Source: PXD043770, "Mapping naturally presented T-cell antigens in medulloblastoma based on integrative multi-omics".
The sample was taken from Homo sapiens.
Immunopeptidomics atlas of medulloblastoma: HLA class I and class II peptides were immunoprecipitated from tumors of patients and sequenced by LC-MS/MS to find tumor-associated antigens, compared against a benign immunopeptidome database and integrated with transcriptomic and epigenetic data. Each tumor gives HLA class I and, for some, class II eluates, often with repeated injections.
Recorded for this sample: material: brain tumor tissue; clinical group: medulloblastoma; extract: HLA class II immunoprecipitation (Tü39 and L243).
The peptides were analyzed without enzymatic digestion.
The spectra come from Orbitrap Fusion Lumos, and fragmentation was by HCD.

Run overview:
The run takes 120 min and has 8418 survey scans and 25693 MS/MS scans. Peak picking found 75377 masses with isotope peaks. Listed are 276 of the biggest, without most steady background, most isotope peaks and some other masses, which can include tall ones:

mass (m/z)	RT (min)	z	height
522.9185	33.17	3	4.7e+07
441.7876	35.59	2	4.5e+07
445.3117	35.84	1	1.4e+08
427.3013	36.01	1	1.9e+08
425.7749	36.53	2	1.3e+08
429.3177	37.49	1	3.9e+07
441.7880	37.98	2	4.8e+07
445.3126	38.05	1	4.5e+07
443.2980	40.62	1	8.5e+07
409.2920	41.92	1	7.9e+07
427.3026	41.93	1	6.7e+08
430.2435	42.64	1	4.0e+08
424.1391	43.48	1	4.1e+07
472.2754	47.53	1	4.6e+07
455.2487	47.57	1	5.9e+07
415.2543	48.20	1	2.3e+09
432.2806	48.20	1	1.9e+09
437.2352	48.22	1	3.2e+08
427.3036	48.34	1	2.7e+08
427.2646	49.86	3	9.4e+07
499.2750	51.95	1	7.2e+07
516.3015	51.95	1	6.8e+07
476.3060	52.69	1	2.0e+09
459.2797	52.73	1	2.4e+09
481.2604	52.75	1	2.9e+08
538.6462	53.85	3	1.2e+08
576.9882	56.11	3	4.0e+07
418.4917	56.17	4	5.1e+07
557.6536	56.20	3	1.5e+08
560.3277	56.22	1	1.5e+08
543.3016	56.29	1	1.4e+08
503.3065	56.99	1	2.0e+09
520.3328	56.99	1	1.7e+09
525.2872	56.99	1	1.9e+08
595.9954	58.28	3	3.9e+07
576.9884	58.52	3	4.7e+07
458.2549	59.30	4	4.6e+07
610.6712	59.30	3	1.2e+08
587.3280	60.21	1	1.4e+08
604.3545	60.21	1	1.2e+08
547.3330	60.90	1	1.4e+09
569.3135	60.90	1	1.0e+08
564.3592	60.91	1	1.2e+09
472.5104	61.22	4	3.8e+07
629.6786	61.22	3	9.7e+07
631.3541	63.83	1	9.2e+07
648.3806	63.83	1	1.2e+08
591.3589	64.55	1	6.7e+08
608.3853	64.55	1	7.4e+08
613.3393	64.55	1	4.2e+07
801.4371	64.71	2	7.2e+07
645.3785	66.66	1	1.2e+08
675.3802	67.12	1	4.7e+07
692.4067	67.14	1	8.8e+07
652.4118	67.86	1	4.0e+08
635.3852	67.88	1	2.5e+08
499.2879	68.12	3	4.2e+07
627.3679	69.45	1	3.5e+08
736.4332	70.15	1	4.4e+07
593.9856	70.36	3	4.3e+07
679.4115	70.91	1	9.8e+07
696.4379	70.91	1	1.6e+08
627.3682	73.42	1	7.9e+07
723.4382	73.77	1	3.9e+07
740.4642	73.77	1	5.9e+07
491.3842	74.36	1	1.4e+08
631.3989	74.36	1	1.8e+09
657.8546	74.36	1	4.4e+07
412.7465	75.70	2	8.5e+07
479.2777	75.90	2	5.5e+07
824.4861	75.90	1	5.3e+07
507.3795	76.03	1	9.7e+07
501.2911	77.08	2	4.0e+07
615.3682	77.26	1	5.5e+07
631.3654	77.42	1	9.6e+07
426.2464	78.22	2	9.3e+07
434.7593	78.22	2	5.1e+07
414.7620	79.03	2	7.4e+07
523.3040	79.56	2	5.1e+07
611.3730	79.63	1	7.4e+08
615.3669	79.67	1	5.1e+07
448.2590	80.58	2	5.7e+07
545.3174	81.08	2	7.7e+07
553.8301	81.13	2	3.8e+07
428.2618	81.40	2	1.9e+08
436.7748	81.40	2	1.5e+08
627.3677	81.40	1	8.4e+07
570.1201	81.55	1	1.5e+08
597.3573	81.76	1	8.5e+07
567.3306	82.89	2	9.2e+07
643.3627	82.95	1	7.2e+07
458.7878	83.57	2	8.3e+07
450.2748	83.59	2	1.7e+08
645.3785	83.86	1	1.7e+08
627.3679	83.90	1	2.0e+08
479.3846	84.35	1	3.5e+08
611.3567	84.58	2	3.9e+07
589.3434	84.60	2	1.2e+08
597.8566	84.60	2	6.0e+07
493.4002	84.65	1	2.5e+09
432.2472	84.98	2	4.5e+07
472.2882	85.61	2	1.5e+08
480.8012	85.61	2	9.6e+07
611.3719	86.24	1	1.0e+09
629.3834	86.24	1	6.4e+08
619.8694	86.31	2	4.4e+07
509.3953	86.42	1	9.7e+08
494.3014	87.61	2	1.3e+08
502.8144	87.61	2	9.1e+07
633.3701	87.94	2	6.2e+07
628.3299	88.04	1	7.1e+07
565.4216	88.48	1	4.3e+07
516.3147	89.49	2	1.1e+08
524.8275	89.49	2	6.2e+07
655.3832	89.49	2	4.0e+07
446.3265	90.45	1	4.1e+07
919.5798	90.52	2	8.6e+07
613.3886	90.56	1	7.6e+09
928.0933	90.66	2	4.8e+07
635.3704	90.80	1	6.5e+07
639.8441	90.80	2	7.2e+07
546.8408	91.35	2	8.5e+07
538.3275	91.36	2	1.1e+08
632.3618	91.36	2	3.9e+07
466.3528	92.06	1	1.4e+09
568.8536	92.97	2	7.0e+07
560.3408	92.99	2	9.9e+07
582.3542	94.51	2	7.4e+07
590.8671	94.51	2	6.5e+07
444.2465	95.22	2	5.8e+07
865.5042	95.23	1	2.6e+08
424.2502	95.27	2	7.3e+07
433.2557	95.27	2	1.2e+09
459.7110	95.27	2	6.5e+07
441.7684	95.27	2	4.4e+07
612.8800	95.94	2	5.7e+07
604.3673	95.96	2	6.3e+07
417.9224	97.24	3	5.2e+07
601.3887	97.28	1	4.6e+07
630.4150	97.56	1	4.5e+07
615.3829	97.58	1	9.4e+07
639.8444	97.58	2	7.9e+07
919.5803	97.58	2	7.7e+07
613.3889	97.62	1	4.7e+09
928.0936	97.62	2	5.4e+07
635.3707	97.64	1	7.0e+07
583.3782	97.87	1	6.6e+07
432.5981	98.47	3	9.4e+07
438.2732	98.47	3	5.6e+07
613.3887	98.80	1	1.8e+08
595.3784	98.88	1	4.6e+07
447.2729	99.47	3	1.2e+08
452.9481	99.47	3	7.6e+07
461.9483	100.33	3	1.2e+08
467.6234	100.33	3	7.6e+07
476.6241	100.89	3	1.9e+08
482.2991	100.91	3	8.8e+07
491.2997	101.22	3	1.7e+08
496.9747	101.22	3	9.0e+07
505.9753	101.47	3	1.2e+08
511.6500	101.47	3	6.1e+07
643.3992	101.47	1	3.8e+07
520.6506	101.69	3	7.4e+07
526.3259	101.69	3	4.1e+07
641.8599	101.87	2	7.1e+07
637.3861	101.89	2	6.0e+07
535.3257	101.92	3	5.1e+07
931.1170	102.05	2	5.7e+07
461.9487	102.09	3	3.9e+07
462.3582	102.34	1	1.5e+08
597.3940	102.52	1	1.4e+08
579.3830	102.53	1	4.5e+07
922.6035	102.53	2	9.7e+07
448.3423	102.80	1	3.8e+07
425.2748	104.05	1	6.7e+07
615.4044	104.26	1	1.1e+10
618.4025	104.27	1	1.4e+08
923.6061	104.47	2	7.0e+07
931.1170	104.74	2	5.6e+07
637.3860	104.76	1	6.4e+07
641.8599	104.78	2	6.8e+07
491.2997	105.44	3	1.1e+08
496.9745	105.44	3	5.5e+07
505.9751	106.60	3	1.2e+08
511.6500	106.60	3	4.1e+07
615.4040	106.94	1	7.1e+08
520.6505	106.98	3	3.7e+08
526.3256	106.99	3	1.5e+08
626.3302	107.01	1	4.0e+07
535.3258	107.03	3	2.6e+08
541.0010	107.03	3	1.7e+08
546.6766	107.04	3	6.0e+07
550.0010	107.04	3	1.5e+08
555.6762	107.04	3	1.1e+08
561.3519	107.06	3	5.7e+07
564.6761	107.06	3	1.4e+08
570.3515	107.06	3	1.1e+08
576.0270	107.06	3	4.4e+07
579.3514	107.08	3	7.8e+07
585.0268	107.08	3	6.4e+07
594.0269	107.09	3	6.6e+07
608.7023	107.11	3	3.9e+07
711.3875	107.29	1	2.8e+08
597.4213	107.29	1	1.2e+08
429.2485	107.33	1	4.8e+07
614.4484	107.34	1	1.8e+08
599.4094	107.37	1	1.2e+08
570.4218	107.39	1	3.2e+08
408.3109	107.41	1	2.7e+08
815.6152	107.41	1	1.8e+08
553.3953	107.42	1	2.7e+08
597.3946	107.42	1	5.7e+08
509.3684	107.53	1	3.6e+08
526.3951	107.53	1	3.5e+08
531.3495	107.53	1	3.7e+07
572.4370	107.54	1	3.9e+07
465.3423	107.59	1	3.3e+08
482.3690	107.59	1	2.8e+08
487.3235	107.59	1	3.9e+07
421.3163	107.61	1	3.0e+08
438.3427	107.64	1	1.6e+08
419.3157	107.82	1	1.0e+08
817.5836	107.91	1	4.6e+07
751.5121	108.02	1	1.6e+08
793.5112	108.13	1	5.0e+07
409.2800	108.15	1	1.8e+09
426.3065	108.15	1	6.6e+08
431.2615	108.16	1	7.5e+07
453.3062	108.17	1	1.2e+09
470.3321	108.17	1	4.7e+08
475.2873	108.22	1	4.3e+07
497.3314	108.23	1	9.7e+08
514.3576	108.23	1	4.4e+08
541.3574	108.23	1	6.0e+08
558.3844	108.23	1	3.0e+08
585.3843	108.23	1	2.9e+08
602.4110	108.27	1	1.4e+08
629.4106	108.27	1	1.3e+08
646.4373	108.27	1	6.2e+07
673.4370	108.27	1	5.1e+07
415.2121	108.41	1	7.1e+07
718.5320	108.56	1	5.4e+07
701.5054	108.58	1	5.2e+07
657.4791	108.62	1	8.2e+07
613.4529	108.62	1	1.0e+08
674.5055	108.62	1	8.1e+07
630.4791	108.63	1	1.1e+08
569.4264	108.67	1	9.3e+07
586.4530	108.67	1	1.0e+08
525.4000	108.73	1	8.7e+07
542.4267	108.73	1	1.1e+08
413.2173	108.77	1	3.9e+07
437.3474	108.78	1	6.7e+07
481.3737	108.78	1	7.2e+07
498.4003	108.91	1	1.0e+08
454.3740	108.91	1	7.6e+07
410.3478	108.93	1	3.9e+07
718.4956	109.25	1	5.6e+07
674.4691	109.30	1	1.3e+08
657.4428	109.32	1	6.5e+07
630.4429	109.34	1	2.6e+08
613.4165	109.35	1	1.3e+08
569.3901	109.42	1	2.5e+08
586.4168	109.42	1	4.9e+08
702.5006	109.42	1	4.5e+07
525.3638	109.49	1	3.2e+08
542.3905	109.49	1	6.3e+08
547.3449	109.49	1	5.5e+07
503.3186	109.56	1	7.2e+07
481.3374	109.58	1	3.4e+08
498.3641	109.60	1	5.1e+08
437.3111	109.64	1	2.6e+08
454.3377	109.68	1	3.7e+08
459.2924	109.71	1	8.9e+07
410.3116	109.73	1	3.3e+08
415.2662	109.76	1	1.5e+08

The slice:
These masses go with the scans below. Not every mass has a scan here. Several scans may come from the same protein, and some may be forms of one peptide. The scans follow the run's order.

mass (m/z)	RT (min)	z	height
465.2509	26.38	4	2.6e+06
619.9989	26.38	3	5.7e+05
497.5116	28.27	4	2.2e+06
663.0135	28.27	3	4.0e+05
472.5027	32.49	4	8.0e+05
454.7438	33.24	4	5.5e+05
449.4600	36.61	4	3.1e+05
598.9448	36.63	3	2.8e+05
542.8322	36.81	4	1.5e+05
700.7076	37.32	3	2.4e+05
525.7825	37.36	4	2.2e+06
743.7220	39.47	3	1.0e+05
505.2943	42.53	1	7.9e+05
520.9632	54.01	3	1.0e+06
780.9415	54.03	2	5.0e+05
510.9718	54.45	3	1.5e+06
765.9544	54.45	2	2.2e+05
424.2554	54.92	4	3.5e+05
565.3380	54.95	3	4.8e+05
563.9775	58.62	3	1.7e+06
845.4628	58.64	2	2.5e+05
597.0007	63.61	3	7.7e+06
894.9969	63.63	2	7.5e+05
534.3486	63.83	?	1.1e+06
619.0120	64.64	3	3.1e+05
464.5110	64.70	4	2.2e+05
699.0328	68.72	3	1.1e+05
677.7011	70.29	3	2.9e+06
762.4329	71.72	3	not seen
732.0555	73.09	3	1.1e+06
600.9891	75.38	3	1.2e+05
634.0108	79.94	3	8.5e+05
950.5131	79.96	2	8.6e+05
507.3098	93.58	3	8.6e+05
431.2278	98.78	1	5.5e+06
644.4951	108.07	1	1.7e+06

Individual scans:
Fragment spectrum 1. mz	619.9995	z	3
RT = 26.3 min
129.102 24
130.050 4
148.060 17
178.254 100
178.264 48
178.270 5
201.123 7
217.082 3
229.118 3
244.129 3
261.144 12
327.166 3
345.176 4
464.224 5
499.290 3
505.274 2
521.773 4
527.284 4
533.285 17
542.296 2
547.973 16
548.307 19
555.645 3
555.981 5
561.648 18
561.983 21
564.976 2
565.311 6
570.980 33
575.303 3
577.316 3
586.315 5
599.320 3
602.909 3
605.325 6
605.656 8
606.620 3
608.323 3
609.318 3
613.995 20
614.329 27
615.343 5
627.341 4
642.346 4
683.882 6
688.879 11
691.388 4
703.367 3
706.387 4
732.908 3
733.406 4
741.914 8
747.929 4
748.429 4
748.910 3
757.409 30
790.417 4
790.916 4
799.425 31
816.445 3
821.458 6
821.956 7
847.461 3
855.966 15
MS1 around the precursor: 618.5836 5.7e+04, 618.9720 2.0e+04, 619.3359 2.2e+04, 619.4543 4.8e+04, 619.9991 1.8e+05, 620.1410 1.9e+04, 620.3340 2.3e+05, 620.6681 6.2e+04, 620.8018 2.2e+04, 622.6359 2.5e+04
Fragment ions: 148.060 -> y1 +E; 261.144 -> y2 +I; 575.303 -> y5 +KAD; 703.367 -> y6 +Q; 816.445 -> y7 +L; 615.343 -> y10^2 +REK; 688.879 -> y11^2 +F; 757.409 -> y12^2 +H; 505.274 -> y12^3; 821.458 -> y13^2 +K; 547.973 -> y13^3; 586.315 -> y14^3 +D; 217.082 -> b2 +TD; 345.176 -> b3 +K; 521.773 -> b8^2; 642.346 -> b10^2 +LQ; 706.387 -> b11^2 +K; 741.914 -> b12^2 +A; 799.425 -> b13^2 +D; 855.966 -> b14^2 +I; 130.050 -> y1-18; 327.166 -> b3-18; 464.224 -> b4-18; 732.908 -> b12-18^2; 733.406 -> b12-17^2; 790.417 -> b13-18^2; 790.916 -> b13-17^2; 847.461 -> b14-17^2; 613.995 -> parent-18^3; 614.329 -> parent-17^3; 499.290 -> EKLQ internal; 548.307 -> y13^3 M+1; 821.956 -> y13^2 M+1
Peptide: TDKHFREKLQKADIE
Posterior probability: 99%
Alternative assignments: none found
From: Nucleobindin-2 (NUCB2, P80303)

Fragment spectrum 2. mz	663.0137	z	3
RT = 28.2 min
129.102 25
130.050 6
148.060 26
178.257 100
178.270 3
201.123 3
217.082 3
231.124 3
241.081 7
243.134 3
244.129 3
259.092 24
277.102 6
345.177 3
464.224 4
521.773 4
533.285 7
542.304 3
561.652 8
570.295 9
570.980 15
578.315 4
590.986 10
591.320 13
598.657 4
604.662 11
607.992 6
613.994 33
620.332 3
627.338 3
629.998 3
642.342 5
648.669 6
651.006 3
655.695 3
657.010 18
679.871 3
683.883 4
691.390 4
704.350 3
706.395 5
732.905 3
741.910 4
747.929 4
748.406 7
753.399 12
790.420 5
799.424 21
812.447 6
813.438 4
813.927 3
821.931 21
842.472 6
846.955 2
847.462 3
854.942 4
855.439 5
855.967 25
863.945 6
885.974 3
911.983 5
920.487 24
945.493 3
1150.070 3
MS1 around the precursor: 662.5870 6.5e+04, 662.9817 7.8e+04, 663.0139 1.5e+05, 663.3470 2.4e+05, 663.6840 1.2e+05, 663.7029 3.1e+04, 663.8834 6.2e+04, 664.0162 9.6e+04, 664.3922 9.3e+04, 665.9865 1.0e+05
Relative to scan 1, this peptide measures about 129.04 Da heavier. The peaks in common include that scan's b3, b8^2, b10^2, b11^2, b12^2, b13^2, b14^2 and y1. Moved by the same mass, divided by the ion's charge: scan 1's y5 to 704.350 (y6 here), y7 to 945.493 (y8 here), y10^2 to 679.871 (y11^2 here), y11^2 to 753.399 (y12^2 here), y12^2 to 821.931 (y13^2 here).
Fragment ions: 148.060 -> y1 +E; 277.102 -> y2 +E; 704.350 -> y6; 945.493 -> y8 +LQ; 679.871 -> y11^2 +REK; 753.399 -> y12^2 +F; 821.931 -> y13^2 +H; 885.974 -> y14^2 +K; 590.986 -> y14^3; 217.082 -> b2 +TD; 345.177 -> b3 +K; 521.773 -> b8^2; 578.315 -> b9^2 +L; 642.342 -> b10^2 +Q; 706.395 -> b11^2 +K; 741.910 -> b12^2 +A; 799.424 -> b13^2 +D; 855.967 -> b14^2 +I; 920.487 -> b15^2 +E; 130.050 -> y1-18; 259.092 -> y2-18; 464.224 -> b4-18; 732.905 -> b12-18^2; 790.420 -> b13-18^2; 846.955 -> b14-18^2; 847.462 -> b14-17^2; 911.983 -> b15-17^2; 657.010 -> parent-18^3; 243.134 -> IE internal; 244.129 -> DK internal; 591.320 -> y14^3 M+1
Peptide: TDKHFREKLQKADIEE
Posterior probability: 99%
Alternative assignments: none found
From: Nucleobindin-2 (NUCB2, P80303)

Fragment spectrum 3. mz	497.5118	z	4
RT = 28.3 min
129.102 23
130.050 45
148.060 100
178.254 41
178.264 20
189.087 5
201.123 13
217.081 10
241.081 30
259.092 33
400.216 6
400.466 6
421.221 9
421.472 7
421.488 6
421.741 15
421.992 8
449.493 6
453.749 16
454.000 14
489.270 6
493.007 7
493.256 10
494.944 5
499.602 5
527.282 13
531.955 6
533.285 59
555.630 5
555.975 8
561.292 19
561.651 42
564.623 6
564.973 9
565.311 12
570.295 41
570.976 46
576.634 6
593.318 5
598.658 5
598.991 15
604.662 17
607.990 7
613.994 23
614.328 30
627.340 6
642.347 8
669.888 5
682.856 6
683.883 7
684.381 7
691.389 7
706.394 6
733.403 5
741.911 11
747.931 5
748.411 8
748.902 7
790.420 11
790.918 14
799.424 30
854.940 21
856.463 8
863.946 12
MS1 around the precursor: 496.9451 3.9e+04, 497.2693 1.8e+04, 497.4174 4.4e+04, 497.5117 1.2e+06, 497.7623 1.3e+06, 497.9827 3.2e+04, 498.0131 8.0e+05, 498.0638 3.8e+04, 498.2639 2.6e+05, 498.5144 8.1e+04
The same neutral mass as scan 2, at another charge and at about the same time. Recurring here: that scan's b2, b10^2, b11^2, b12^2, b13^2 and y1.
Fragment ions: 148.060 -> y1 +E; 217.081 -> b2 +TD; 642.347 -> b10^2; 706.394 -> b11^2 +K; 741.911 -> b12^2 +A; 494.944 -> b12^3; 799.424 -> b13^2 +D; 533.285 -> b13^3; 570.976 -> b14^3 +I; 613.994 -> b15^3 +E; 130.050 -> y1-18; 259.092 -> y2-18; 733.403 -> b12-17^2; 790.420 -> b13-18^2; 790.918 -> b13-17^2; 189.087 -> a2; 493.007 -> parent-18^4; 493.256 -> parent-17^4; 614.328 -> b15^3 M+1
Peptide: TDKHFREKLQKADIEE
Posterior probability: 90%
Alternative assignments: none found
From: Nucleobindin-2 (NUCB2, P80303)

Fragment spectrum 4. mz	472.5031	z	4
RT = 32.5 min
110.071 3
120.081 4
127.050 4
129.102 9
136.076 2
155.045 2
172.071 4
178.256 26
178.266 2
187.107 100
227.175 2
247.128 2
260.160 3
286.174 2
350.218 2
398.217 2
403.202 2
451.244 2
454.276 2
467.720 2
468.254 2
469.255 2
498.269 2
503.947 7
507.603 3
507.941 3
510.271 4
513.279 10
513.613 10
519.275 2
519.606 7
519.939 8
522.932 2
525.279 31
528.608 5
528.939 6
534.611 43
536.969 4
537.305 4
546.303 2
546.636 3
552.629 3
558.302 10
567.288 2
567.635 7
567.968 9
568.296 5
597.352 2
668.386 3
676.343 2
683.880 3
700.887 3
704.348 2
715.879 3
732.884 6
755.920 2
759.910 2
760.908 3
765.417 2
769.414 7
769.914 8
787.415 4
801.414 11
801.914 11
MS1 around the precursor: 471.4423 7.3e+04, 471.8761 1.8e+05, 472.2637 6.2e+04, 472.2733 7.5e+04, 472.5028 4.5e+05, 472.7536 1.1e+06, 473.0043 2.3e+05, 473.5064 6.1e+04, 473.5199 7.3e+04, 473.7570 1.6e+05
Fragment ions: 187.107 -> y2 +PA; 286.174 -> y3 +V; 172.071 -> b2 +GN; 704.348 -> b6; 403.202 -> b7^2 +T; 467.720 -> b8^2 +E; 567.288 -> b10^2 +AK; 676.343 -> b12^2 +AF; 732.884 -> b13^2 +L; 801.414 -> b14^2 +H; 534.611 -> b14^3; 567.635 -> b15^3 +V; 155.045 -> b2-17; 350.218 -> LHV internal; 398.217 -> FLH internal; 469.255 -> AFLH internal; 110.071 -> Imm-H; 120.081 -> Imm-F; 567.968 -> b15^3 M+1; 801.914 -> b14^2 M+1
Peptide: GNTM(ox)RKTEAKAFLHVPA
Posterior probability: 99%
Alternative assignments: none found
From: Nidogen-1 (NID1, P14543)

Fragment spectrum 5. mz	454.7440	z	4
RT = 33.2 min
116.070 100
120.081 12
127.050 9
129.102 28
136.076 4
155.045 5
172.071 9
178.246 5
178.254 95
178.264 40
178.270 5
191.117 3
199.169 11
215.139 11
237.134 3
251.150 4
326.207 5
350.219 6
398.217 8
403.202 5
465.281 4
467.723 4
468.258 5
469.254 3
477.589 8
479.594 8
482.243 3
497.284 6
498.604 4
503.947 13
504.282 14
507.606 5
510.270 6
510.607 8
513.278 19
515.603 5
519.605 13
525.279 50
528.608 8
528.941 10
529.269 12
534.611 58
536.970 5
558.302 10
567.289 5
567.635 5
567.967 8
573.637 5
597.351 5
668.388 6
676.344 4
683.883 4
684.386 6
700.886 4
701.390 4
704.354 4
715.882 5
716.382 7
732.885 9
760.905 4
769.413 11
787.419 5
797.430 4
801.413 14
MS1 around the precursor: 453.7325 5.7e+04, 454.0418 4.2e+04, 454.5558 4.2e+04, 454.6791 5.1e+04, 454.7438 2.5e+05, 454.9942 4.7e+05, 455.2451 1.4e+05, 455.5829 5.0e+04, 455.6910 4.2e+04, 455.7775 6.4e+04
Against scan 4, the neutral mass is about 71.04 Da lighter. Shared peaks include that scan's b7^2, b8^2, b10^2, b12^2, b13^2, b14^2, b14^3 and b15^3. Shifted by that mass: that scan's y2 to 116.070 (y1 here), y3 to 215.139 (y2 here).
Fragment ions: 116.070 -> y1 +P; 215.139 -> y2 +V; 465.281 -> y4 +LH; 172.071 -> b2 +GN; 704.354 -> b6; 403.202 -> b7^2 +T; 467.723 -> b8^2 +E; 567.289 -> b10^2 +AK; 676.344 -> b12^2 +AF; 732.885 -> b13^2 +L; 801.413 -> b14^2 +H; 534.611 -> b14^3; 567.635 -> b15^3 +V; 155.045 -> b2-17; 350.219 -> LHV internal; 398.217 -> FLH internal; 469.254 -> AFLH internal; 497.284 -> FLHV internal; 120.081 -> Imm-F; 567.967 -> b15^3 M+1
Peptide: GNTM(ox)RKTEAKAFLHVP
Posterior probability: 99%
Alternative assignments: none found
From: Nidogen-1 (NID1, P14543)

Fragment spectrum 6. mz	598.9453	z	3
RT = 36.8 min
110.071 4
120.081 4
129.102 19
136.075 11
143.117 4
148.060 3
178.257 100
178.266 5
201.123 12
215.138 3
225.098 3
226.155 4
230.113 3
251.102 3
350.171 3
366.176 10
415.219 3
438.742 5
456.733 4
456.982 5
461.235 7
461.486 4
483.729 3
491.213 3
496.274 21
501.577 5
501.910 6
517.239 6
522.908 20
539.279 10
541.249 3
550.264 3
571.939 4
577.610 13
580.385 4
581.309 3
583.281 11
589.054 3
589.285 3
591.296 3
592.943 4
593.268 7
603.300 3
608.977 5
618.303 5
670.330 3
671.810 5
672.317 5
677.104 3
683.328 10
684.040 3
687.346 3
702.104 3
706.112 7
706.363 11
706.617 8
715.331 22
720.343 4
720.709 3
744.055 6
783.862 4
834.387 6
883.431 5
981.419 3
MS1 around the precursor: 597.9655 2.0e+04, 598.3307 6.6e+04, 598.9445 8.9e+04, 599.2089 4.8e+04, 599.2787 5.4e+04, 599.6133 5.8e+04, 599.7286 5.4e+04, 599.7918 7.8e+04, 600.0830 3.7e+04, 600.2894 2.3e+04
Fragment ions: 583.281 -> y5; 720.343 -> y6 +H; 834.387 -> y7 +N; 981.419 -> y8 +M(ox); 491.213 -> y8^2; 671.810 -> y11^2 +YVV; 783.862 -> y13^2 +HS; 522.908 -> y13^3; 366.176 -> b3 +DLH; 715.331 -> b6 +SYV; 201.123 -> a2; 687.346 -> a6; 577.610 -> parent-64^3; 592.943 -> parent-18^3; 593.268 -> parent-17^3; 350.171 -> SYV internal; 110.071 -> Imm-H; 136.075 -> Imm-Y; 672.317 -> y11^2 M+1
Peptide: DLHSYVVM(ox)NHGRSYT
Posterior probability: 99%
Alternative assignments: none found
From: Nidogen-1 (NID1, P14543)

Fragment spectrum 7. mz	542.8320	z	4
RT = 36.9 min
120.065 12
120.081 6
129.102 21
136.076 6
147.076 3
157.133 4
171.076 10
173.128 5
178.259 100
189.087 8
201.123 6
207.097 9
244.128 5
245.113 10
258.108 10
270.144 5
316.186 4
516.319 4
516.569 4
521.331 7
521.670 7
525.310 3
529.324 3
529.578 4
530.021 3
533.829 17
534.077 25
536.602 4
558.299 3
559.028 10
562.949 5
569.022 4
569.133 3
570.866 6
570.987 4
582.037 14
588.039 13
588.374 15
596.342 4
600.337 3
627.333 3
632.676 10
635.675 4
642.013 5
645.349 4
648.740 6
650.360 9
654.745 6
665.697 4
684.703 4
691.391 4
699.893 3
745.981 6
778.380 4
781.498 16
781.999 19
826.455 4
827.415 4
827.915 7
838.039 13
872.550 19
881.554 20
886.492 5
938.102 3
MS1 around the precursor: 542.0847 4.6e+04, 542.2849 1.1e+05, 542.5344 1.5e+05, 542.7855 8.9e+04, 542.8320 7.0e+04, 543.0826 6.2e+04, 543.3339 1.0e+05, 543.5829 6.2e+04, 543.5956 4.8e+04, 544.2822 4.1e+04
Fragment ions: 120.065 -> y1 +T; 207.097 -> y2 +S; 745.981 -> b13^2; 781.498 -> b14^2 +A; 521.331 -> b14^3; 838.039 -> b15^2 +L; 559.028 -> b15^3; 881.554 -> b16^2 +S; 588.039 -> b16^3; 938.102 -> b17^2 +L; 654.745 -> b18^3 +S; 189.087 -> y2-18; 872.550 -> b16-18^2; 521.670 -> b14^3 M+1; 588.374 -> b16^3 M+1; 781.999 -> b14^2 M+1
Peptide: APIKKQKKRVAELALSLSST
Posterior probability: 90%
Alternative assignments: none found
From: Cap-specific mRNA (nucleoside-2'-O-)-methyltransferase 1 (CMTR1, Q8N1G2)

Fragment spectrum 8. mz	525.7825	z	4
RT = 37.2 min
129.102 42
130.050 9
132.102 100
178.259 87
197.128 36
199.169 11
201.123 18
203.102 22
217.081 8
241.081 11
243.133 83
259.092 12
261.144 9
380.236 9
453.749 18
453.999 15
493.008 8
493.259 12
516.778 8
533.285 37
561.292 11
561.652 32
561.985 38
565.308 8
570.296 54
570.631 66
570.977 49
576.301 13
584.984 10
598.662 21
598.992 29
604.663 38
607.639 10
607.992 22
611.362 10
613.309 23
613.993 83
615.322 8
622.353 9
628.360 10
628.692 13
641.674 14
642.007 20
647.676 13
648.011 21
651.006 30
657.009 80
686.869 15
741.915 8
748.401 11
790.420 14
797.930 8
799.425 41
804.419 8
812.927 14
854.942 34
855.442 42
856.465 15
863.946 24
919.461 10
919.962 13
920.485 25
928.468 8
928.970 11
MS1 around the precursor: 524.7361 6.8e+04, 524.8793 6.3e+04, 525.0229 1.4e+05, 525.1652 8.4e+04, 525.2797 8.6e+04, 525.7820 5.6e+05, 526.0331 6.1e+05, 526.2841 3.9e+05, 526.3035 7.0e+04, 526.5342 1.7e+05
Against scan 2, the neutral mass is about 113.08 Da heavier. Shared peaks include that scan's b2, b12^2, b13^2 and b15^2. Shifted by that mass: scan 2's y1 to 261.144 (y2 here).
Fragment ions: 132.102 -> y1 +I; 261.144 -> y2 +E; 217.081 -> b2 +TD; 741.915 -> b12^2; 799.425 -> b13^2 +D; 533.285 -> b13^3; 570.977 -> b14^3 +I; 920.485 -> b15^2 +E; 613.993 -> b15^3; 657.009 -> b16^3 +E; 243.133 -> y2-18; 928.468 -> y8-17; 790.420 -> b13-18^2
Peptide: TDKHFREKLQKADIEEI
Posterior probability: 90%
Alternative assignments: none found
From: Nucleobindin-2 (NUCB2, P80303)

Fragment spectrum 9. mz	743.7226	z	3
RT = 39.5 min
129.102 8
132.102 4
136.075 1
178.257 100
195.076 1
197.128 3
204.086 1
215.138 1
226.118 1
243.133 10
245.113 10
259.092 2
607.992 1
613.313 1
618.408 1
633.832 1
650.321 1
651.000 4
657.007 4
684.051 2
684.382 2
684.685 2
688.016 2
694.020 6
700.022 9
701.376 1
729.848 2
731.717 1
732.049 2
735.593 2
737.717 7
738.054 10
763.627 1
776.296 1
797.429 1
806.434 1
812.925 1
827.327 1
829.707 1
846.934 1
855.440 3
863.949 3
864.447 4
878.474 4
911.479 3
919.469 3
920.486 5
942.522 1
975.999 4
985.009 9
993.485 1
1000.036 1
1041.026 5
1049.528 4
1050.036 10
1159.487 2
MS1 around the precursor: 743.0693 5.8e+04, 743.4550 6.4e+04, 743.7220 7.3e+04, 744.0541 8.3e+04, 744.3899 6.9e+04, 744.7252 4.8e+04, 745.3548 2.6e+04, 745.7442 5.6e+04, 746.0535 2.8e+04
Against scan 8, this peptide measures about 129.05 Da heavier. The peaks in common include scan 8's y1. Shifted by that mass, divided by the ion's charge: that scan's b12^2 to 806.434 (b13^2 here), b13^2 to 863.949 (b14^2 here), b15^2 to 985.009 (b16^2 here).
Fragment ions: 132.102 -> y1 +I; 878.474 -> y14^2; 942.522 -> y15^2 +K; 1000.036 -> y16^2 +D; 806.434 -> b13^2; 863.949 -> b14^2 +D; 920.486 -> b15^2 +I; 985.009 -> b16^2 +E; 1049.528 -> b17^2 +E; 243.133 -> y2-18; 633.832 -> b10-18^2; 797.429 -> b13-18^2; 855.440 -> b14-17^2; 911.479 -> b15-18^2; 975.999 -> b16-18^2; 1041.026 -> b17-17^2; 737.717 -> parent-18^3; 738.054 -> parent-17^3; 864.447 -> b14^2 M+1; 1050.036 -> b17^2 M+1
Peptide: ETDKHFREKLQKADIEEI
Posterior probability: 90%
Alternative assignments: none found
From: Nucleobindin-2 (NUCB2, P80303)

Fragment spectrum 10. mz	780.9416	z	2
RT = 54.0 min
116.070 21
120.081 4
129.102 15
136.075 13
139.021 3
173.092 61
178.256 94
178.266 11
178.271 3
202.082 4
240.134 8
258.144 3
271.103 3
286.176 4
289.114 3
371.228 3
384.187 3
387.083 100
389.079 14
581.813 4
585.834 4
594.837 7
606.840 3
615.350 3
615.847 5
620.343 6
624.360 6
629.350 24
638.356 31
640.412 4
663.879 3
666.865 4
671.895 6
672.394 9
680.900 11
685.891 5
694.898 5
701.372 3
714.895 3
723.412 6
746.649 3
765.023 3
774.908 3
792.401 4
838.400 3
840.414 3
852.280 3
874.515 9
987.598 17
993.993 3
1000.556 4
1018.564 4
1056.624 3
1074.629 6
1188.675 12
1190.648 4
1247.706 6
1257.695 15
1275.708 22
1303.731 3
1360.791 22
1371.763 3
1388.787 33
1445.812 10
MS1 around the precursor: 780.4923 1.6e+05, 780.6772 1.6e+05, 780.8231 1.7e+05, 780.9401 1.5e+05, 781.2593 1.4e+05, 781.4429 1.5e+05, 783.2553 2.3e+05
Fragment ions: 116.070 -> y1 +P; 173.092 -> y2 +G; 286.176 -> y3 +I; 1190.648 -> y11; 1303.731 -> y12 +I; 258.144 -> b2 +EK; 371.228 -> b3 +I; 640.412 -> b5 +LR; 874.515 -> b7 +YA; 987.598 -> b8 +L; 1074.629 -> b9 +S; 1188.675 -> b10 +N; 594.837 -> b10^2; 1275.708 -> b11 +S; 638.356 -> b11^2; 1388.787 -> b12 +I; 694.898 -> b12^2; 1445.812 -> b13 +G; 723.412 -> b13^2; 240.134 -> b2-18; 1056.624 -> b9-18; 585.834 -> b10-18^2; 1257.695 -> b11-18; 629.350 -> b11-18^2; 1371.763 -> b12-17; 685.891 -> b12-18^2; 714.895 -> b13-17^2; 1247.706 -> a11; 1360.791 -> a12; 202.082 -> SN internal; 271.103 -> SNS-18 internal; 289.114 -> SNS internal; 136.075 -> Imm-Y
Peptide: EKILRYALSNSIGP
Posterior probability: 99%
Alternative assignments: none found
From: Nidogen-1 (NID1, P14543)

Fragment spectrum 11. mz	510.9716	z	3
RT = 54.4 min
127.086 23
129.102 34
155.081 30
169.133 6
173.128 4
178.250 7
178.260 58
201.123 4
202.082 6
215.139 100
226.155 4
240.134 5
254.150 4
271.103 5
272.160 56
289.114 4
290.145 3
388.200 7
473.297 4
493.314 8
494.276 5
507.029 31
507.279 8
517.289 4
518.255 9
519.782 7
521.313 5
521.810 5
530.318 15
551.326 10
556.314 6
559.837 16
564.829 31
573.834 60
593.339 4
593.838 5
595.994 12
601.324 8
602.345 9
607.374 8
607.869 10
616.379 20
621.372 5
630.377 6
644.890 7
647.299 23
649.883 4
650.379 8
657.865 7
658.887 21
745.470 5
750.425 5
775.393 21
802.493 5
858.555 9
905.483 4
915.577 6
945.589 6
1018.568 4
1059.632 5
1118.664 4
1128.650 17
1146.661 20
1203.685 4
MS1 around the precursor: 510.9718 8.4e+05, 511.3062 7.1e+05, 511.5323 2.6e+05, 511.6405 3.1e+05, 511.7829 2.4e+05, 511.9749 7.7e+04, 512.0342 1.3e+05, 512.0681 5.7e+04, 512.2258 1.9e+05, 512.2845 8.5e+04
Fragment ions: 215.139 -> y2 +PV; 272.160 -> y3 +G; 745.470 -> b6; 858.555 -> b7 +L; 945.589 -> b8 +S; 473.297 -> b8^2; 1059.632 -> b9 +N; 530.318 -> b9^2; 1146.661 -> b10 +S; 573.834 -> b10^2; 630.377 -> b11^2 +I; 658.887 -> b12^2 +G; 254.150 -> y3-18; 169.133 -> b3-18^2; 521.313 -> b9-18^2; 521.810 -> b9-17^2; 1128.650 -> b10-18; 564.829 -> b10-18^2; 621.372 -> b11-18^2; 649.883 -> b12-18^2; 650.379 -> b12-17^2; 1118.664 -> a10; 127.086 -> GP-28 internal; 155.081 -> GP internal; 173.128 -> LS-28 internal; 201.123 -> LS internal; 202.082 -> SN internal; 271.103 -> SNS-18 internal; 289.114 -> SNS internal
Peptide: KILRYALSNSIGPV
Posterior probability: 99%
Alternative assignments: none found
From: Nidogen-1 (NID1, P14543)

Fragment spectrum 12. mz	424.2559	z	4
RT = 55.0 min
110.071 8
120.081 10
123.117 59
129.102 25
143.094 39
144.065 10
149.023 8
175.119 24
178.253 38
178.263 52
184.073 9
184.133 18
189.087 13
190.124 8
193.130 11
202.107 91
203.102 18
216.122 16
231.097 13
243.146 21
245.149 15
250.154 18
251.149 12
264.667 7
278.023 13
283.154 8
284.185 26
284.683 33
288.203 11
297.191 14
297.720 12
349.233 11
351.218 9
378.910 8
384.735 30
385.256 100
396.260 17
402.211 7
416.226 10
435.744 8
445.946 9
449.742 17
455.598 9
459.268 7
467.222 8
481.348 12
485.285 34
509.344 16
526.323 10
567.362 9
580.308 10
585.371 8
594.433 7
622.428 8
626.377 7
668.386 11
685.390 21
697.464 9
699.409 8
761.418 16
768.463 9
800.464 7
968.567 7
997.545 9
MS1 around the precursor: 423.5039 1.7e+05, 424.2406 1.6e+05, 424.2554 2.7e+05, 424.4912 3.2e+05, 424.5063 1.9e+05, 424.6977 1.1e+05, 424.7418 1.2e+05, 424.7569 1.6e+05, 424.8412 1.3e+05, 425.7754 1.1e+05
Fragment ions: 697.464 -> y7; 349.233 -> y7^2; 231.097 -> b2 +TE; 761.418 -> b7; 449.742 -> b8^2 +H; 997.545 -> b9 +V; 203.102 -> a2; 110.071 -> Imm-H; 120.081 -> Imm-F
Peptide: TEAKAFLHVPAKVIIG
Posterior probability: 90%
Alternative assignments: none found
From: Nidogen-1 (NID1, P14543)
Likely interfering peptide: DTIHIWKTNSLPLR [z=4] - 175.119 -> y1; 288.203 -> y2; 385.256 -> y3; 467.222 -> b4; 580.308 -> b5; 585.371 -> y5; 699.409 -> y6; 800.464 -> y7

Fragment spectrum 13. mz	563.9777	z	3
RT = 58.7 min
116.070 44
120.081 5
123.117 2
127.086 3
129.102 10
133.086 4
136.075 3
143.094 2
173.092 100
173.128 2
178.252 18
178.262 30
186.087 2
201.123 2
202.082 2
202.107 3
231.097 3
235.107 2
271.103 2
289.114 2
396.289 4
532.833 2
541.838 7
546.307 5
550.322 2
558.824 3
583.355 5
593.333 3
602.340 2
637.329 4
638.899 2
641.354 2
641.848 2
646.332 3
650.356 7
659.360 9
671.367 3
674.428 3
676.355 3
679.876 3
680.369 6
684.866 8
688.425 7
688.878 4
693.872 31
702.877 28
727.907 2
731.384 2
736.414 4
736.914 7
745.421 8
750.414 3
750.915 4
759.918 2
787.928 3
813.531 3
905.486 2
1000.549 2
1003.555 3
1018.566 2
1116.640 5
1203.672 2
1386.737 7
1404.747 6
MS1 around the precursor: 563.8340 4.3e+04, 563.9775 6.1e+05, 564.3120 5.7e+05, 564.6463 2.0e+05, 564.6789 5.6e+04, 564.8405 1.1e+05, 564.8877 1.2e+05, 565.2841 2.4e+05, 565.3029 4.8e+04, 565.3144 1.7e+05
Against scan 10, the neutral mass is about 129.04 Da heavier. Shared peaks include that scan's y1 and y2. Shifted by that mass, divided by the ion's charge: that scan's b7 to 1003.555 (b8 here), b8 to 1116.640 (b9 here), b9 to 1203.672 (b10 here), b10^2 to 659.360 (b11^2 here), b11 to 1404.747 (b12 here).
Fragment ions: 116.070 -> y1 +P; 173.092 -> y2 +G; 1003.555 -> b8; 1116.640 -> b9 +L; 558.824 -> b9^2; 1203.672 -> b10 +S; 602.340 -> b10^2; 659.360 -> b11^2 +N; 1404.747 -> b12 +S; 702.877 -> b12^2; 787.928 -> b14^2 +IG; 593.333 -> b10-18^2; 650.356 -> b11-18^2; 1386.737 -> b12-18; 693.872 -> b12-18^2; 750.414 -> b13-18^2; 231.097 -> a2; 173.128 -> LS-28 internal; 201.123 -> LS internal; 202.082 -> SN internal; 235.107 -> YA internal; 271.103 -> SNS-18 internal; 289.114 -> SNS internal; 136.075 -> Imm-Y; 750.915 -> b13-18^2 M+1
Peptide: EEKILRYALSNSIGP
Posterior probability: 99%
Alternative assignments: none found
From: Nidogen-1 (NID1, P14543)

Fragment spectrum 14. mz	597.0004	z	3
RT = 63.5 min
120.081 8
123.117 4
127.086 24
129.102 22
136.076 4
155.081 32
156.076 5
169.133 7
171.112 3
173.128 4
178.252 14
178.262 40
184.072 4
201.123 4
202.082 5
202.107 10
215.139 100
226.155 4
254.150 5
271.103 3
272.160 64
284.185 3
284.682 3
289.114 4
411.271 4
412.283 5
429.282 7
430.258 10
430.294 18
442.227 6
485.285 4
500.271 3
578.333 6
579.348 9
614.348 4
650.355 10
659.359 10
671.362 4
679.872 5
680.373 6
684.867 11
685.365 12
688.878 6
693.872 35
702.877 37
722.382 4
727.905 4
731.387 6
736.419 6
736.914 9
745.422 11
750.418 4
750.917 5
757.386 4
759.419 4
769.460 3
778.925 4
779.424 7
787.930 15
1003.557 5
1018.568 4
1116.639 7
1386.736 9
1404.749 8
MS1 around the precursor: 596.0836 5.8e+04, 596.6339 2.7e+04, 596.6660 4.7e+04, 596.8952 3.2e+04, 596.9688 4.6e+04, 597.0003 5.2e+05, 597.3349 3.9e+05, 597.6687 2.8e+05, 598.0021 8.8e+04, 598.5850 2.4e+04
Compared with scan 13, the neutral mass is about 99.07 Da heavier. The peaks in common include scan 13's b8, b9, b11^2, b12, b12^2 and b14^2. Shifted by that mass: that scan's y1 to 215.139 (y2 here), y2 to 272.160 (y3 here).
Fragment ions: 215.139 -> y2 +PV; 272.160 -> y3 +G; 500.271 -> b4; 769.460 -> b6 +LR; 1003.557 -> b8 +YA; 1116.639 -> b9 +L; 659.359 -> b11^2 +SN; 1404.749 -> b12 +S; 702.877 -> b12^2; 759.419 -> b13^2 +I; 787.930 -> b14^2 +G; 254.150 -> y3-18; 650.355 -> b11-18^2; 1386.736 -> b12-18; 693.872 -> b12-18^2; 750.418 -> b13-18^2; 778.925 -> b14-18^2; 779.424 -> b14-17^2; 127.086 -> GP-28 internal; 155.081 -> GP internal; 171.112 -> IG internal; 173.128 -> LS-28 internal; 184.072 -> SN-18 internal; 201.123 -> LS internal; 202.082 -> SN internal; 271.103 -> SNS-18 internal; 289.114 -> SNS internal; 136.076 -> Imm-Y; 750.917 -> b13-18^2 M+1
Peptide: EEKILRYALSNSIGPV
Posterior probability: 99%
Alternative assignments: none found
From: Nidogen-1 (NID1, P14543)

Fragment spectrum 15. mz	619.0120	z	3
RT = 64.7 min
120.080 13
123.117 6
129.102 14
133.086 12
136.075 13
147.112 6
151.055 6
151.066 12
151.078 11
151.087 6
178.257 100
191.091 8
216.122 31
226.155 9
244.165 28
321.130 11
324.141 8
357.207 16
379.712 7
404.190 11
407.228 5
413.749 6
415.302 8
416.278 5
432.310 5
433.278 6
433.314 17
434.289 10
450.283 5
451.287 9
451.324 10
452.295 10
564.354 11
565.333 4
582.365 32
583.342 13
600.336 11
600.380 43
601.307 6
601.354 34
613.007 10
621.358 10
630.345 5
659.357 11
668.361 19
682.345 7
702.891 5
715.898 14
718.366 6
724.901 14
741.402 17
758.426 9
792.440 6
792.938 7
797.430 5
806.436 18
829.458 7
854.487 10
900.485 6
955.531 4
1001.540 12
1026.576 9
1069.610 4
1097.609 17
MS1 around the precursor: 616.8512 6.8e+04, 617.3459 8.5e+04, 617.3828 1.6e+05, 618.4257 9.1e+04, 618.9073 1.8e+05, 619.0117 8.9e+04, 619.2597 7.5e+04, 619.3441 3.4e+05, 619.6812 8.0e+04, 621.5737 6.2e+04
Fragment ions: 147.112 -> y1 +K; 244.165 -> y2 +P; 407.228 -> y3 +Y; 621.358 -> y5 +TL; 379.712 -> y6^2 +H; 829.458 -> y7 +A; 900.485 -> y8 +A; 1001.540 -> y9 +T; 741.402 -> b6; 854.487 -> b7 +L; 955.531 -> b8 +T; 1026.576 -> b9 +A; 1097.609 -> b10 +A; 668.361 -> b12^2 +HT; 724.901 -> b13^2 +L; 806.436 -> b14^2 +Y; 129.102 -> y1-18; 226.155 -> y2-18; 659.357 -> b12-18^2; 715.898 -> b13-18^2; 797.430 -> b14-18^2; 1069.610 -> a10; 613.007 -> parent-18^3; 136.075 -> Imm-Y
Peptide: LGDRWILTAAHTLYPK
Posterior probability: 80%
Alternative assignments: LGDRWILTAAHTIYPK 20%
The I/L forms fit the peaks equally well.
From: Complement C1r subcomponent (C1R, P00736) (or a close relative)

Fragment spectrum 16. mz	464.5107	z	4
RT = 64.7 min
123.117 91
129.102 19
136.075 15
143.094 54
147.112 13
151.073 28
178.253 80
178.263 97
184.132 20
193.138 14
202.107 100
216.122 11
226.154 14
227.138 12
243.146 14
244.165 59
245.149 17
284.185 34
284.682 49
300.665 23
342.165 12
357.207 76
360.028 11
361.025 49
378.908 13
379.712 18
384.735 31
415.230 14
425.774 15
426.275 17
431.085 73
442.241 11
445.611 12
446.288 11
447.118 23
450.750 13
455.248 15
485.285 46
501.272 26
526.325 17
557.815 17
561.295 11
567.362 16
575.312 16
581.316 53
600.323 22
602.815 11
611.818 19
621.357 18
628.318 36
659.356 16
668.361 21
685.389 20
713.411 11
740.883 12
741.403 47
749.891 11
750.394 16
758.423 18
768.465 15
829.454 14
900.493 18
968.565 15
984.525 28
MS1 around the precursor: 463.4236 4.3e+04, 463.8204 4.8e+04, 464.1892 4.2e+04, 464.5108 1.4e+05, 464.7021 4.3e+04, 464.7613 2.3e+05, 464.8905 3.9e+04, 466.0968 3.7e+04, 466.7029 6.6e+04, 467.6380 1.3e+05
Fragment ions: 147.112 -> y1 +K; 244.165 -> y2 +P; 621.357 -> y5 +TLY; 758.423 -> y6 +H; 379.712 -> y6^2; 829.454 -> y7 +A; 415.230 -> y7^2; 900.493 -> y8 +A; 450.750 -> y8^2; 501.272 -> y9^2 +T; 557.815 -> y10^2 +L; 581.316 -> y15^3; 442.241 -> b4; 628.318 -> b5 +W; 741.403 -> b6 +I; 668.361 -> b12^2; 129.102 -> y1-18; 226.154 -> y2-18; 227.138 -> y2-17; 659.356 -> b12-18^2; 600.323 -> a5; 713.411 -> a6; 136.075 -> Imm-Y
Peptide: LGDRWILTAAHTLYPK
Posterior probability: 80%
Alternative assignments: LGDRWILTAAHTIYPK 20%
The I/L forms fit the peaks equally well.
From: Complement C1r subcomponent (C1R, P00736) (or a close relative)

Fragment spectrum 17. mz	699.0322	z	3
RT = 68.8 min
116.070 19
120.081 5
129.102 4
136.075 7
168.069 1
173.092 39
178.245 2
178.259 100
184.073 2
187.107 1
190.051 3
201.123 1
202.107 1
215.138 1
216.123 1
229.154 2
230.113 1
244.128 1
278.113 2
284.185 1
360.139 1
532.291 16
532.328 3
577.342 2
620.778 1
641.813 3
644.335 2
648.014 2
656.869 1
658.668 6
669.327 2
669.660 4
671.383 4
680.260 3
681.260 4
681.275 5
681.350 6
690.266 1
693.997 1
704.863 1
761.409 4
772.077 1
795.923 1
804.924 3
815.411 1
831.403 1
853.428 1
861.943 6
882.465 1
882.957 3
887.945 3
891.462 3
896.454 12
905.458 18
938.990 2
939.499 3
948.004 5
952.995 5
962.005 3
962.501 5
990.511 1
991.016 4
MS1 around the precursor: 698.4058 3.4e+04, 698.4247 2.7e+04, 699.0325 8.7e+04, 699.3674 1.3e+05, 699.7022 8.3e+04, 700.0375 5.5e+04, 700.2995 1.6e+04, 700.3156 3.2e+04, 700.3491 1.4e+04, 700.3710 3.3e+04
Relative to scan 13, the neutral mass is about 405.16 Da heavier. The peaks in common include that scan's y1 and y2. Moved by the same mass, divided by the ion's charge: scan 13's b9^2 to 761.409 (b12^2 here), b10^2 to 804.924 (b13^2 here), b11^2 to 861.943 (b14^2 here), b12^2 to 905.458 (b15^2 here), b14^2 to 990.511 (b17^2 here).
Fragment ions: 116.070 -> y1 +P; 173.092 -> y2 +G; 278.113 -> b2 +YN; 704.863 -> b11^2; 761.409 -> b12^2 +L; 804.924 -> b13^2 +S; 861.943 -> b14^2 +N; 905.458 -> b15^2 +S; 962.005 -> b16^2 +I; 990.511 -> b17^2 +G; 795.923 -> b13-18^2; 853.428 -> b14-17^2; 896.454 -> b15-18^2; 952.995 -> b16-18^2; 136.075 -> Imm-Y; 962.501 -> b16^2 M+1
Peptide: YNQEEKILRYALSNSIGP
Posterior probability: 90%
Alternative assignments: none found
From: Nidogen-1 (NID1, P14543)

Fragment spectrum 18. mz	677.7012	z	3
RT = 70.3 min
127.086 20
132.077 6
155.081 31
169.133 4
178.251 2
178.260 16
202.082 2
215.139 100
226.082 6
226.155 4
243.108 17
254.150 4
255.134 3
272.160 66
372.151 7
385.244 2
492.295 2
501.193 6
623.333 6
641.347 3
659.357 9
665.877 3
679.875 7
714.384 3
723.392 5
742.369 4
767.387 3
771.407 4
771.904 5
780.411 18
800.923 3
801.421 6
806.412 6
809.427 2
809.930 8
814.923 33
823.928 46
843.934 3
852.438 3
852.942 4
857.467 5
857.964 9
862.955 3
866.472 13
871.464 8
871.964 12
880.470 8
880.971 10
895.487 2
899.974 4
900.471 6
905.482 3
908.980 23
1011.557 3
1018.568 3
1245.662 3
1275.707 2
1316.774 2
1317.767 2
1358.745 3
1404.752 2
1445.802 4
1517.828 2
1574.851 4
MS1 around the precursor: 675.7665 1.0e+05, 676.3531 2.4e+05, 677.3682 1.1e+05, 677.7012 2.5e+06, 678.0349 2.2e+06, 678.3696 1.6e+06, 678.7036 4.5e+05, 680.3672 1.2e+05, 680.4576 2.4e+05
Relative to scan 14, this peptide measures about 242.10 Da heavier. Recurring here: scan 14's y2 and y3. Shifted by that mass, divided by the ion's charge: that scan's b4 to 742.369 (b6 here), b6 to 1011.557 (b8 here), b8 to 1245.662 (b10 here), b9 to 1358.745 (b11 here), b11^2 to 780.411 (b13^2 here).
Fragment ions: 215.139 -> y2 +PV; 272.160 -> y3 +G; 385.244 -> y4 +I; 857.467 -> y9; 243.108 -> b2 +NQ; 372.151 -> b3 +E; 501.193 -> b4 +E; 742.369 -> b6 +KI; 1011.557 -> b8 +LR; 1245.662 -> b10 +YA; 623.333 -> b10^2; 1358.745 -> b11 +L; 679.875 -> b11^2; 723.392 -> b12^2 +S; 780.411 -> b13^2 +N; 823.928 -> b14^2 +S; 880.470 -> b15^2 +I; 908.980 -> b16^2 +G; 254.150 -> y3-18; 226.082 -> b2-17; 714.384 -> b12-18^2; 771.407 -> b13-18^2; 771.904 -> b13-17^2; 814.923 -> b14-18^2; 871.464 -> b15-18^2; 871.964 -> b15-17^2; 899.974 -> b16-18^2; 900.471 -> b16-17^2; 127.086 -> GP-28 internal; 155.081 -> GP internal; 202.082 -> SN internal; 880.971 -> b15^2 M+1
Peptide: NQEEKILRYALSNSIGPV
Posterior probability: 99%
Alternative assignments: none found
From: Nidogen-1 (NID1, P14543)

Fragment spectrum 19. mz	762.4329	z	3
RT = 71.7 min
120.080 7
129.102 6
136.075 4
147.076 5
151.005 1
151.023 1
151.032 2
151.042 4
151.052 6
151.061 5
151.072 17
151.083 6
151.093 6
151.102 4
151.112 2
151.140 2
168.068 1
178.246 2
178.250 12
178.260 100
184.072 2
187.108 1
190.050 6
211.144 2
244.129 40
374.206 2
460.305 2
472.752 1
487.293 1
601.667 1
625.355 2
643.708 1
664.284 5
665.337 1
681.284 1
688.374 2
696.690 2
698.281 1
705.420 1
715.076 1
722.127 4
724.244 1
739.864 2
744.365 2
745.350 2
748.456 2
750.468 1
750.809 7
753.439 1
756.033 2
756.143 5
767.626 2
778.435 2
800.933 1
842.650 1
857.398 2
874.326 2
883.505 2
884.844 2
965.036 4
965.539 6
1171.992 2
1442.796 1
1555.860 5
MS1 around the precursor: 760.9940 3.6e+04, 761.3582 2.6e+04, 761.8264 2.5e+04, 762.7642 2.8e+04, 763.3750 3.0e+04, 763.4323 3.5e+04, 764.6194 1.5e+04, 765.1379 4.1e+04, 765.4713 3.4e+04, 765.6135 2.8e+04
Fragment ions: 147.076 -> y1 +Q; 187.108 -> b2 +SV; 244.129 -> b3 +G; 1555.860 -> b16; 778.435 -> b16^2; 883.505 -> b18^2 +PL; 965.036 -> b19^2 +Y; 136.075 -> Imm-Y; 965.539 -> b19^2 M+1
Peptide: SVGEGVTKLKAGDTVIPLYIPQ
Posterior probability: 80%
Alternative assignments: none found
From: Alcohol dehydrogenase class-3 (ADH5, P11766), if the peptide is right

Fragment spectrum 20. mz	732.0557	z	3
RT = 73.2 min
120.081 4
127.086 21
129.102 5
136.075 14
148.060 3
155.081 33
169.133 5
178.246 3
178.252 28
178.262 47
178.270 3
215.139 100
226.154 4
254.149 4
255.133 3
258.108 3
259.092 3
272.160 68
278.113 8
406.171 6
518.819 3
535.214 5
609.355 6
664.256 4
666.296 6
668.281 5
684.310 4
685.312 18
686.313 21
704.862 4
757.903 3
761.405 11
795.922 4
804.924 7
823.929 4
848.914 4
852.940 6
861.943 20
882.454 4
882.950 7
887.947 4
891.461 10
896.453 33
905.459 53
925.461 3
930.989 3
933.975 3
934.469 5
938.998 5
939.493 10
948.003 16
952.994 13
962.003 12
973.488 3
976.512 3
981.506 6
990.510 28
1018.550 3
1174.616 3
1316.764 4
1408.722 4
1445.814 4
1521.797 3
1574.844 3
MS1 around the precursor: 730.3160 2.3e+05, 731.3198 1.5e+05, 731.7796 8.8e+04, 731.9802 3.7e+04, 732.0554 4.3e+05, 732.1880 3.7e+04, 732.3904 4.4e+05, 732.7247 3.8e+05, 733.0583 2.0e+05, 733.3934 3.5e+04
Relative to scan 17, the neutral mass is about 99.07 Da heavier. Recurring here: scan 17's b2, b11^2, b12^2, b13^2, b14^2, b15^2, b16^2 and b17^2. Moved by the same mass: scan 17's y1 to 215.139 (y2 here), y2 to 272.160 (y3 here).
Fragment ions: 215.139 -> y2 +PV; 272.160 -> y3 +G; 278.113 -> b2 +YN; 406.171 -> b3 +Q; 535.214 -> b4 +E; 664.256 -> b5 +E; 1174.616 -> b9; 1408.722 -> b11 +YA; 704.862 -> b11^2; 1521.797 -> b12 +L; 761.405 -> b12^2; 804.924 -> b13^2 +S; 861.943 -> b14^2 +N; 905.459 -> b15^2 +S; 962.003 -> b16^2 +I; 990.510 -> b17^2 +G; 254.149 -> y3-18; 795.922 -> b13-18^2; 852.940 -> b14-18^2; 896.453 -> b15-18^2; 952.994 -> b16-18^2; 981.506 -> b17-18^2; 127.086 -> GP-28 internal; 155.081 -> GP internal; 258.108 -> QE internal; 259.092 -> EE internal; 136.075 -> Imm-Y
Peptide: YNQEEKILRYALSNSIGPV
Posterior probability: 99%
Alternative assignments: none found
From: Nidogen-1 (NID1, P14543)

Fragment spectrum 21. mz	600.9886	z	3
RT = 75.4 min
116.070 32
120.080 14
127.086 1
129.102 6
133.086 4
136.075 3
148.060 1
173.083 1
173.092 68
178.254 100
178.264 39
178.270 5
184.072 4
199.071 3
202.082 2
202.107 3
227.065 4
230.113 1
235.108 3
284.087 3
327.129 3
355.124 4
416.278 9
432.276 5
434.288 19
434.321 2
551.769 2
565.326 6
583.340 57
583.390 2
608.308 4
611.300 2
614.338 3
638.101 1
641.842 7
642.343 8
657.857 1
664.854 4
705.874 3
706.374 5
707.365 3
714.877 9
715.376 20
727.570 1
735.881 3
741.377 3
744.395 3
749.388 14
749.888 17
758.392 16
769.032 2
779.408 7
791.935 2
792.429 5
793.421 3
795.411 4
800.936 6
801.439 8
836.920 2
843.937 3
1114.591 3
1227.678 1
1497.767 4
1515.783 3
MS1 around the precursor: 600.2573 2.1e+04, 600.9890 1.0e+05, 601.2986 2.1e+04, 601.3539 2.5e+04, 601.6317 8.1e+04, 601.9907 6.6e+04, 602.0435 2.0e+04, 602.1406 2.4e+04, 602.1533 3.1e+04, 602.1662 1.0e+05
Compared with scan 13, this peptide measures about 111.03 Da heavier. Recurring here: scan 13's y1 and y2. Shifted by that mass, divided by the ion's charge: that scan's b8 to 1114.591 (b9 here), b9 to 1227.678 (b10 here), b9^2 to 614.338 (b10^2 here), b10^2 to 657.857 (b11^2 here), b11^2 to 714.877 (b12^2 here).
Fragment ions: 116.070 -> y1 +P; 173.092 -> y2 +G; 758.392 -> y8; 611.300 -> b5; 1114.591 -> b9; 1227.678 -> b10 +L; 614.338 -> b10^2; 657.857 -> b11^2 +S; 714.877 -> b12^2 +N; 1515.783 -> b13 +S; 741.377 -> y8-17; 706.374 -> b6-18; 707.365 -> b6-17; 705.874 -> b12-18^2; 1497.767 -> b13-18; 749.388 -> b13-18^2; 749.888 -> b13-17^2; 136.075 -> Imm-Y
Peptide: (pyro)-QEEKILRYALSNSIGP
Posterior probability: 99%
Alternative assignments: none found
From: Nidogen-1 (NID1, P14543)

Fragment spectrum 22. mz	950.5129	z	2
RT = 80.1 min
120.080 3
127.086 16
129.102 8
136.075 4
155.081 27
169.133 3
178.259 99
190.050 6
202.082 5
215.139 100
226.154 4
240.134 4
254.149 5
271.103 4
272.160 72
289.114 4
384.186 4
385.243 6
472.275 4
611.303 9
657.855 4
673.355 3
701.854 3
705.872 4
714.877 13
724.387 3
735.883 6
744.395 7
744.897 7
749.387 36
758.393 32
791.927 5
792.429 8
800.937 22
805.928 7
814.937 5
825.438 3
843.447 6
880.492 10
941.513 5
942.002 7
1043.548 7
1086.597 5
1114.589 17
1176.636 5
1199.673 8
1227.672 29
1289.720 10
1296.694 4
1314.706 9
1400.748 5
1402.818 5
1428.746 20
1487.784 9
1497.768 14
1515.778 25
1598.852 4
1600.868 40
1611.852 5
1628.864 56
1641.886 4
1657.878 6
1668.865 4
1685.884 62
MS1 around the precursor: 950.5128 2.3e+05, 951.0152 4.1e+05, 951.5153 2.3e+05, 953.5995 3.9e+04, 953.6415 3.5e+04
Against scan 21, the neutral mass is about 99.07 Da heavier. Shared peaks include scan 21's b5, b9, b10, b11^2, b12^2 and b13. Shifted by that mass: scan 21's y1 to 215.139 (y2 here), y2 to 272.160 (y3 here).
Fragment ions: 215.139 -> y2 +PV; 272.160 -> y3 +G; 385.243 -> y4 +I; 472.275 -> y5 +S; 673.355 -> y7 +SN; 1176.636 -> y11; 1289.720 -> y12 +L; 611.303 -> b5; 724.387 -> b6 +L; 880.492 -> b7 +R; 1043.548 -> b8 +Y; 1114.589 -> b9 +A; 1227.672 -> b10 +L; 1314.706 -> b11 +S; 657.855 -> b11^2; 1428.746 -> b12 +N; 714.877 -> b12^2; 1515.778 -> b13 +S; 758.393 -> b13^2; 1628.864 -> b14 +I; 814.937 -> b14^2; 1685.884 -> b15 +G; 843.447 -> b15^2; 254.149 -> y3-18; 1296.694 -> b11-18; 705.872 -> b12-18^2; 1497.768 -> b13-18; 749.387 -> b13-18^2; 805.928 -> b14-18^2; 1668.865 -> b15-17; 1086.597 -> a9; 1199.673 -> a10; 1400.748 -> a12; 1487.784 -> a13; 1600.868 -> a14; 941.513 -> parent-18^2; 942.002 -> parent-17^2; 127.086 -> GP-28 internal; 155.081 -> GP internal; 202.082 -> SN internal; 271.103 -> SNS-18 internal; 289.114 -> SNS internal; 136.075 -> Imm-Y
Peptide: (pyro)-QEEKILRYALSNSIGPV
Posterior probability: 99%
Alternative assignments: none found
From: Nidogen-1 (NID1, P14543)

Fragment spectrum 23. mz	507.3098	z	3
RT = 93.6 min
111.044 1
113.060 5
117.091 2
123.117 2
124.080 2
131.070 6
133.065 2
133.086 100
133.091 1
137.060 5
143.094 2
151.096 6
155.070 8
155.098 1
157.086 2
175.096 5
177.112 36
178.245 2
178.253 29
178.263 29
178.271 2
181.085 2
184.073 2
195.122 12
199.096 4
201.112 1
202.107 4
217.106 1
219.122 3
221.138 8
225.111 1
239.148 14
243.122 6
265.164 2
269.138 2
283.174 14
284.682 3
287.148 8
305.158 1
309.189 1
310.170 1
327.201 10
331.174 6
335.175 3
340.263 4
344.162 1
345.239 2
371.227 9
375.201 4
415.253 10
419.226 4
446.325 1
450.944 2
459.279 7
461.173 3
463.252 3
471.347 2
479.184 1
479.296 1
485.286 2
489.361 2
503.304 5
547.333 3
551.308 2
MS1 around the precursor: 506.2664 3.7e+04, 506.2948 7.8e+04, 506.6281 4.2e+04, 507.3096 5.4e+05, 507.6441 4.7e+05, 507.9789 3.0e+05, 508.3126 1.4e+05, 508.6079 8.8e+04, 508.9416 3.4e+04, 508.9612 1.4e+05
Fragment ions: none
Peptide: unassigned

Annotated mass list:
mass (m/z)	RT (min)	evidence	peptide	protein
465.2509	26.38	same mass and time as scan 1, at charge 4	TDKHFREKLQKADIE	NUCB2
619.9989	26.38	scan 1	TDKHFREKLQKADIE	NUCB2
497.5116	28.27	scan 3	TDKHFREKLQKADIEE	NUCB2
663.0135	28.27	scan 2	TDKHFREKLQKADIEE	NUCB2
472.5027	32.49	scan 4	GNTM(ox)RKTEAKAFLHVPA	NID1
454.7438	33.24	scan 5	GNTM(ox)RKTEAKAFLHVP	NID1
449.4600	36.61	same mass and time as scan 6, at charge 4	DLHSYVVM(ox)NHGRSYT	NID1
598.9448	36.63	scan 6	DLHSYVVM(ox)NHGRSYT	NID1
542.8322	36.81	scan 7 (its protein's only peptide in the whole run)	APIKKQKKRVAELALSLSST	CMTR1 (rests on one peptide)
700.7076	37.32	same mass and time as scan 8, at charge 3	TDKHFREKLQKADIEEI	NUCB2
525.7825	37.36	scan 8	TDKHFREKLQKADIEEI	NUCB2
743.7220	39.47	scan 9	ETDKHFREKLQKADIEEI	NUCB2
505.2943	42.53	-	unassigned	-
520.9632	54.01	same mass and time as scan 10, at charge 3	EKILRYALSNSIGP	NID1
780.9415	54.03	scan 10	EKILRYALSNSIGP	NID1
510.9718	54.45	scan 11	KILRYALSNSIGPV	NID1
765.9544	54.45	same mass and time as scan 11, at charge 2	KILRYALSNSIGPV	NID1
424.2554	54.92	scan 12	TEAKAFLHVPAKVIIG	NID1
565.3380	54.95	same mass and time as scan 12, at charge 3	TEAKAFLHVPAKVIIG	NID1
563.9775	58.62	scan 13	EEKILRYALSNSIGP	NID1
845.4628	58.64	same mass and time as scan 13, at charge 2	EEKILRYALSNSIGP	NID1
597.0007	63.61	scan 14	EEKILRYALSNSIGPV	NID1
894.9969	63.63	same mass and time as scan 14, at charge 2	EEKILRYALSNSIGPV	NID1
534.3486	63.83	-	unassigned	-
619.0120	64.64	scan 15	LGDRWILTAAHTLYPK (I or L uncertain)	C1R (or a close relative)
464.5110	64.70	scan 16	LGDRWILTAAHTLYPK (I or L uncertain)	C1R (or a close relative)
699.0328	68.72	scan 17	YNQEEKILRYALSNSIGP	NID1
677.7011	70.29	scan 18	NQEEKILRYALSNSIGPV	NID1
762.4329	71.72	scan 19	SVGEGVTKLKAGDTVIPLYIPQ (uncertain)	ADH5, if the peptide is right
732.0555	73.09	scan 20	YNQEEKILRYALSNSIGPV	NID1
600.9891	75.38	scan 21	(pyro)-QEEKILRYALSNSIGP	NID1
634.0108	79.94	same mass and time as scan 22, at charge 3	(pyro)-QEEKILRYALSNSIGPV	NID1
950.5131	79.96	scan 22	(pyro)-QEEKILRYALSNSIGPV	NID1
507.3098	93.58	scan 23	unassigned	-
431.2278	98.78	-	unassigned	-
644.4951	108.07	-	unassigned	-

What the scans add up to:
- Scans 1, 2, 3, 8 and 9: 4 peptides of Nucleobindin-2 (NUCB2, P80303). These scans cover residues 66-83 of its 420 residues.
- Scans 4, 5, 6, 10, 11, 12, 13, 14, 17, 18, 20, 21 and 22: 13 peptides of Nidogen-1 (NID1, P14543). These scans cover residues 457-471, 642-660 and 961-982 of its 1247 residues.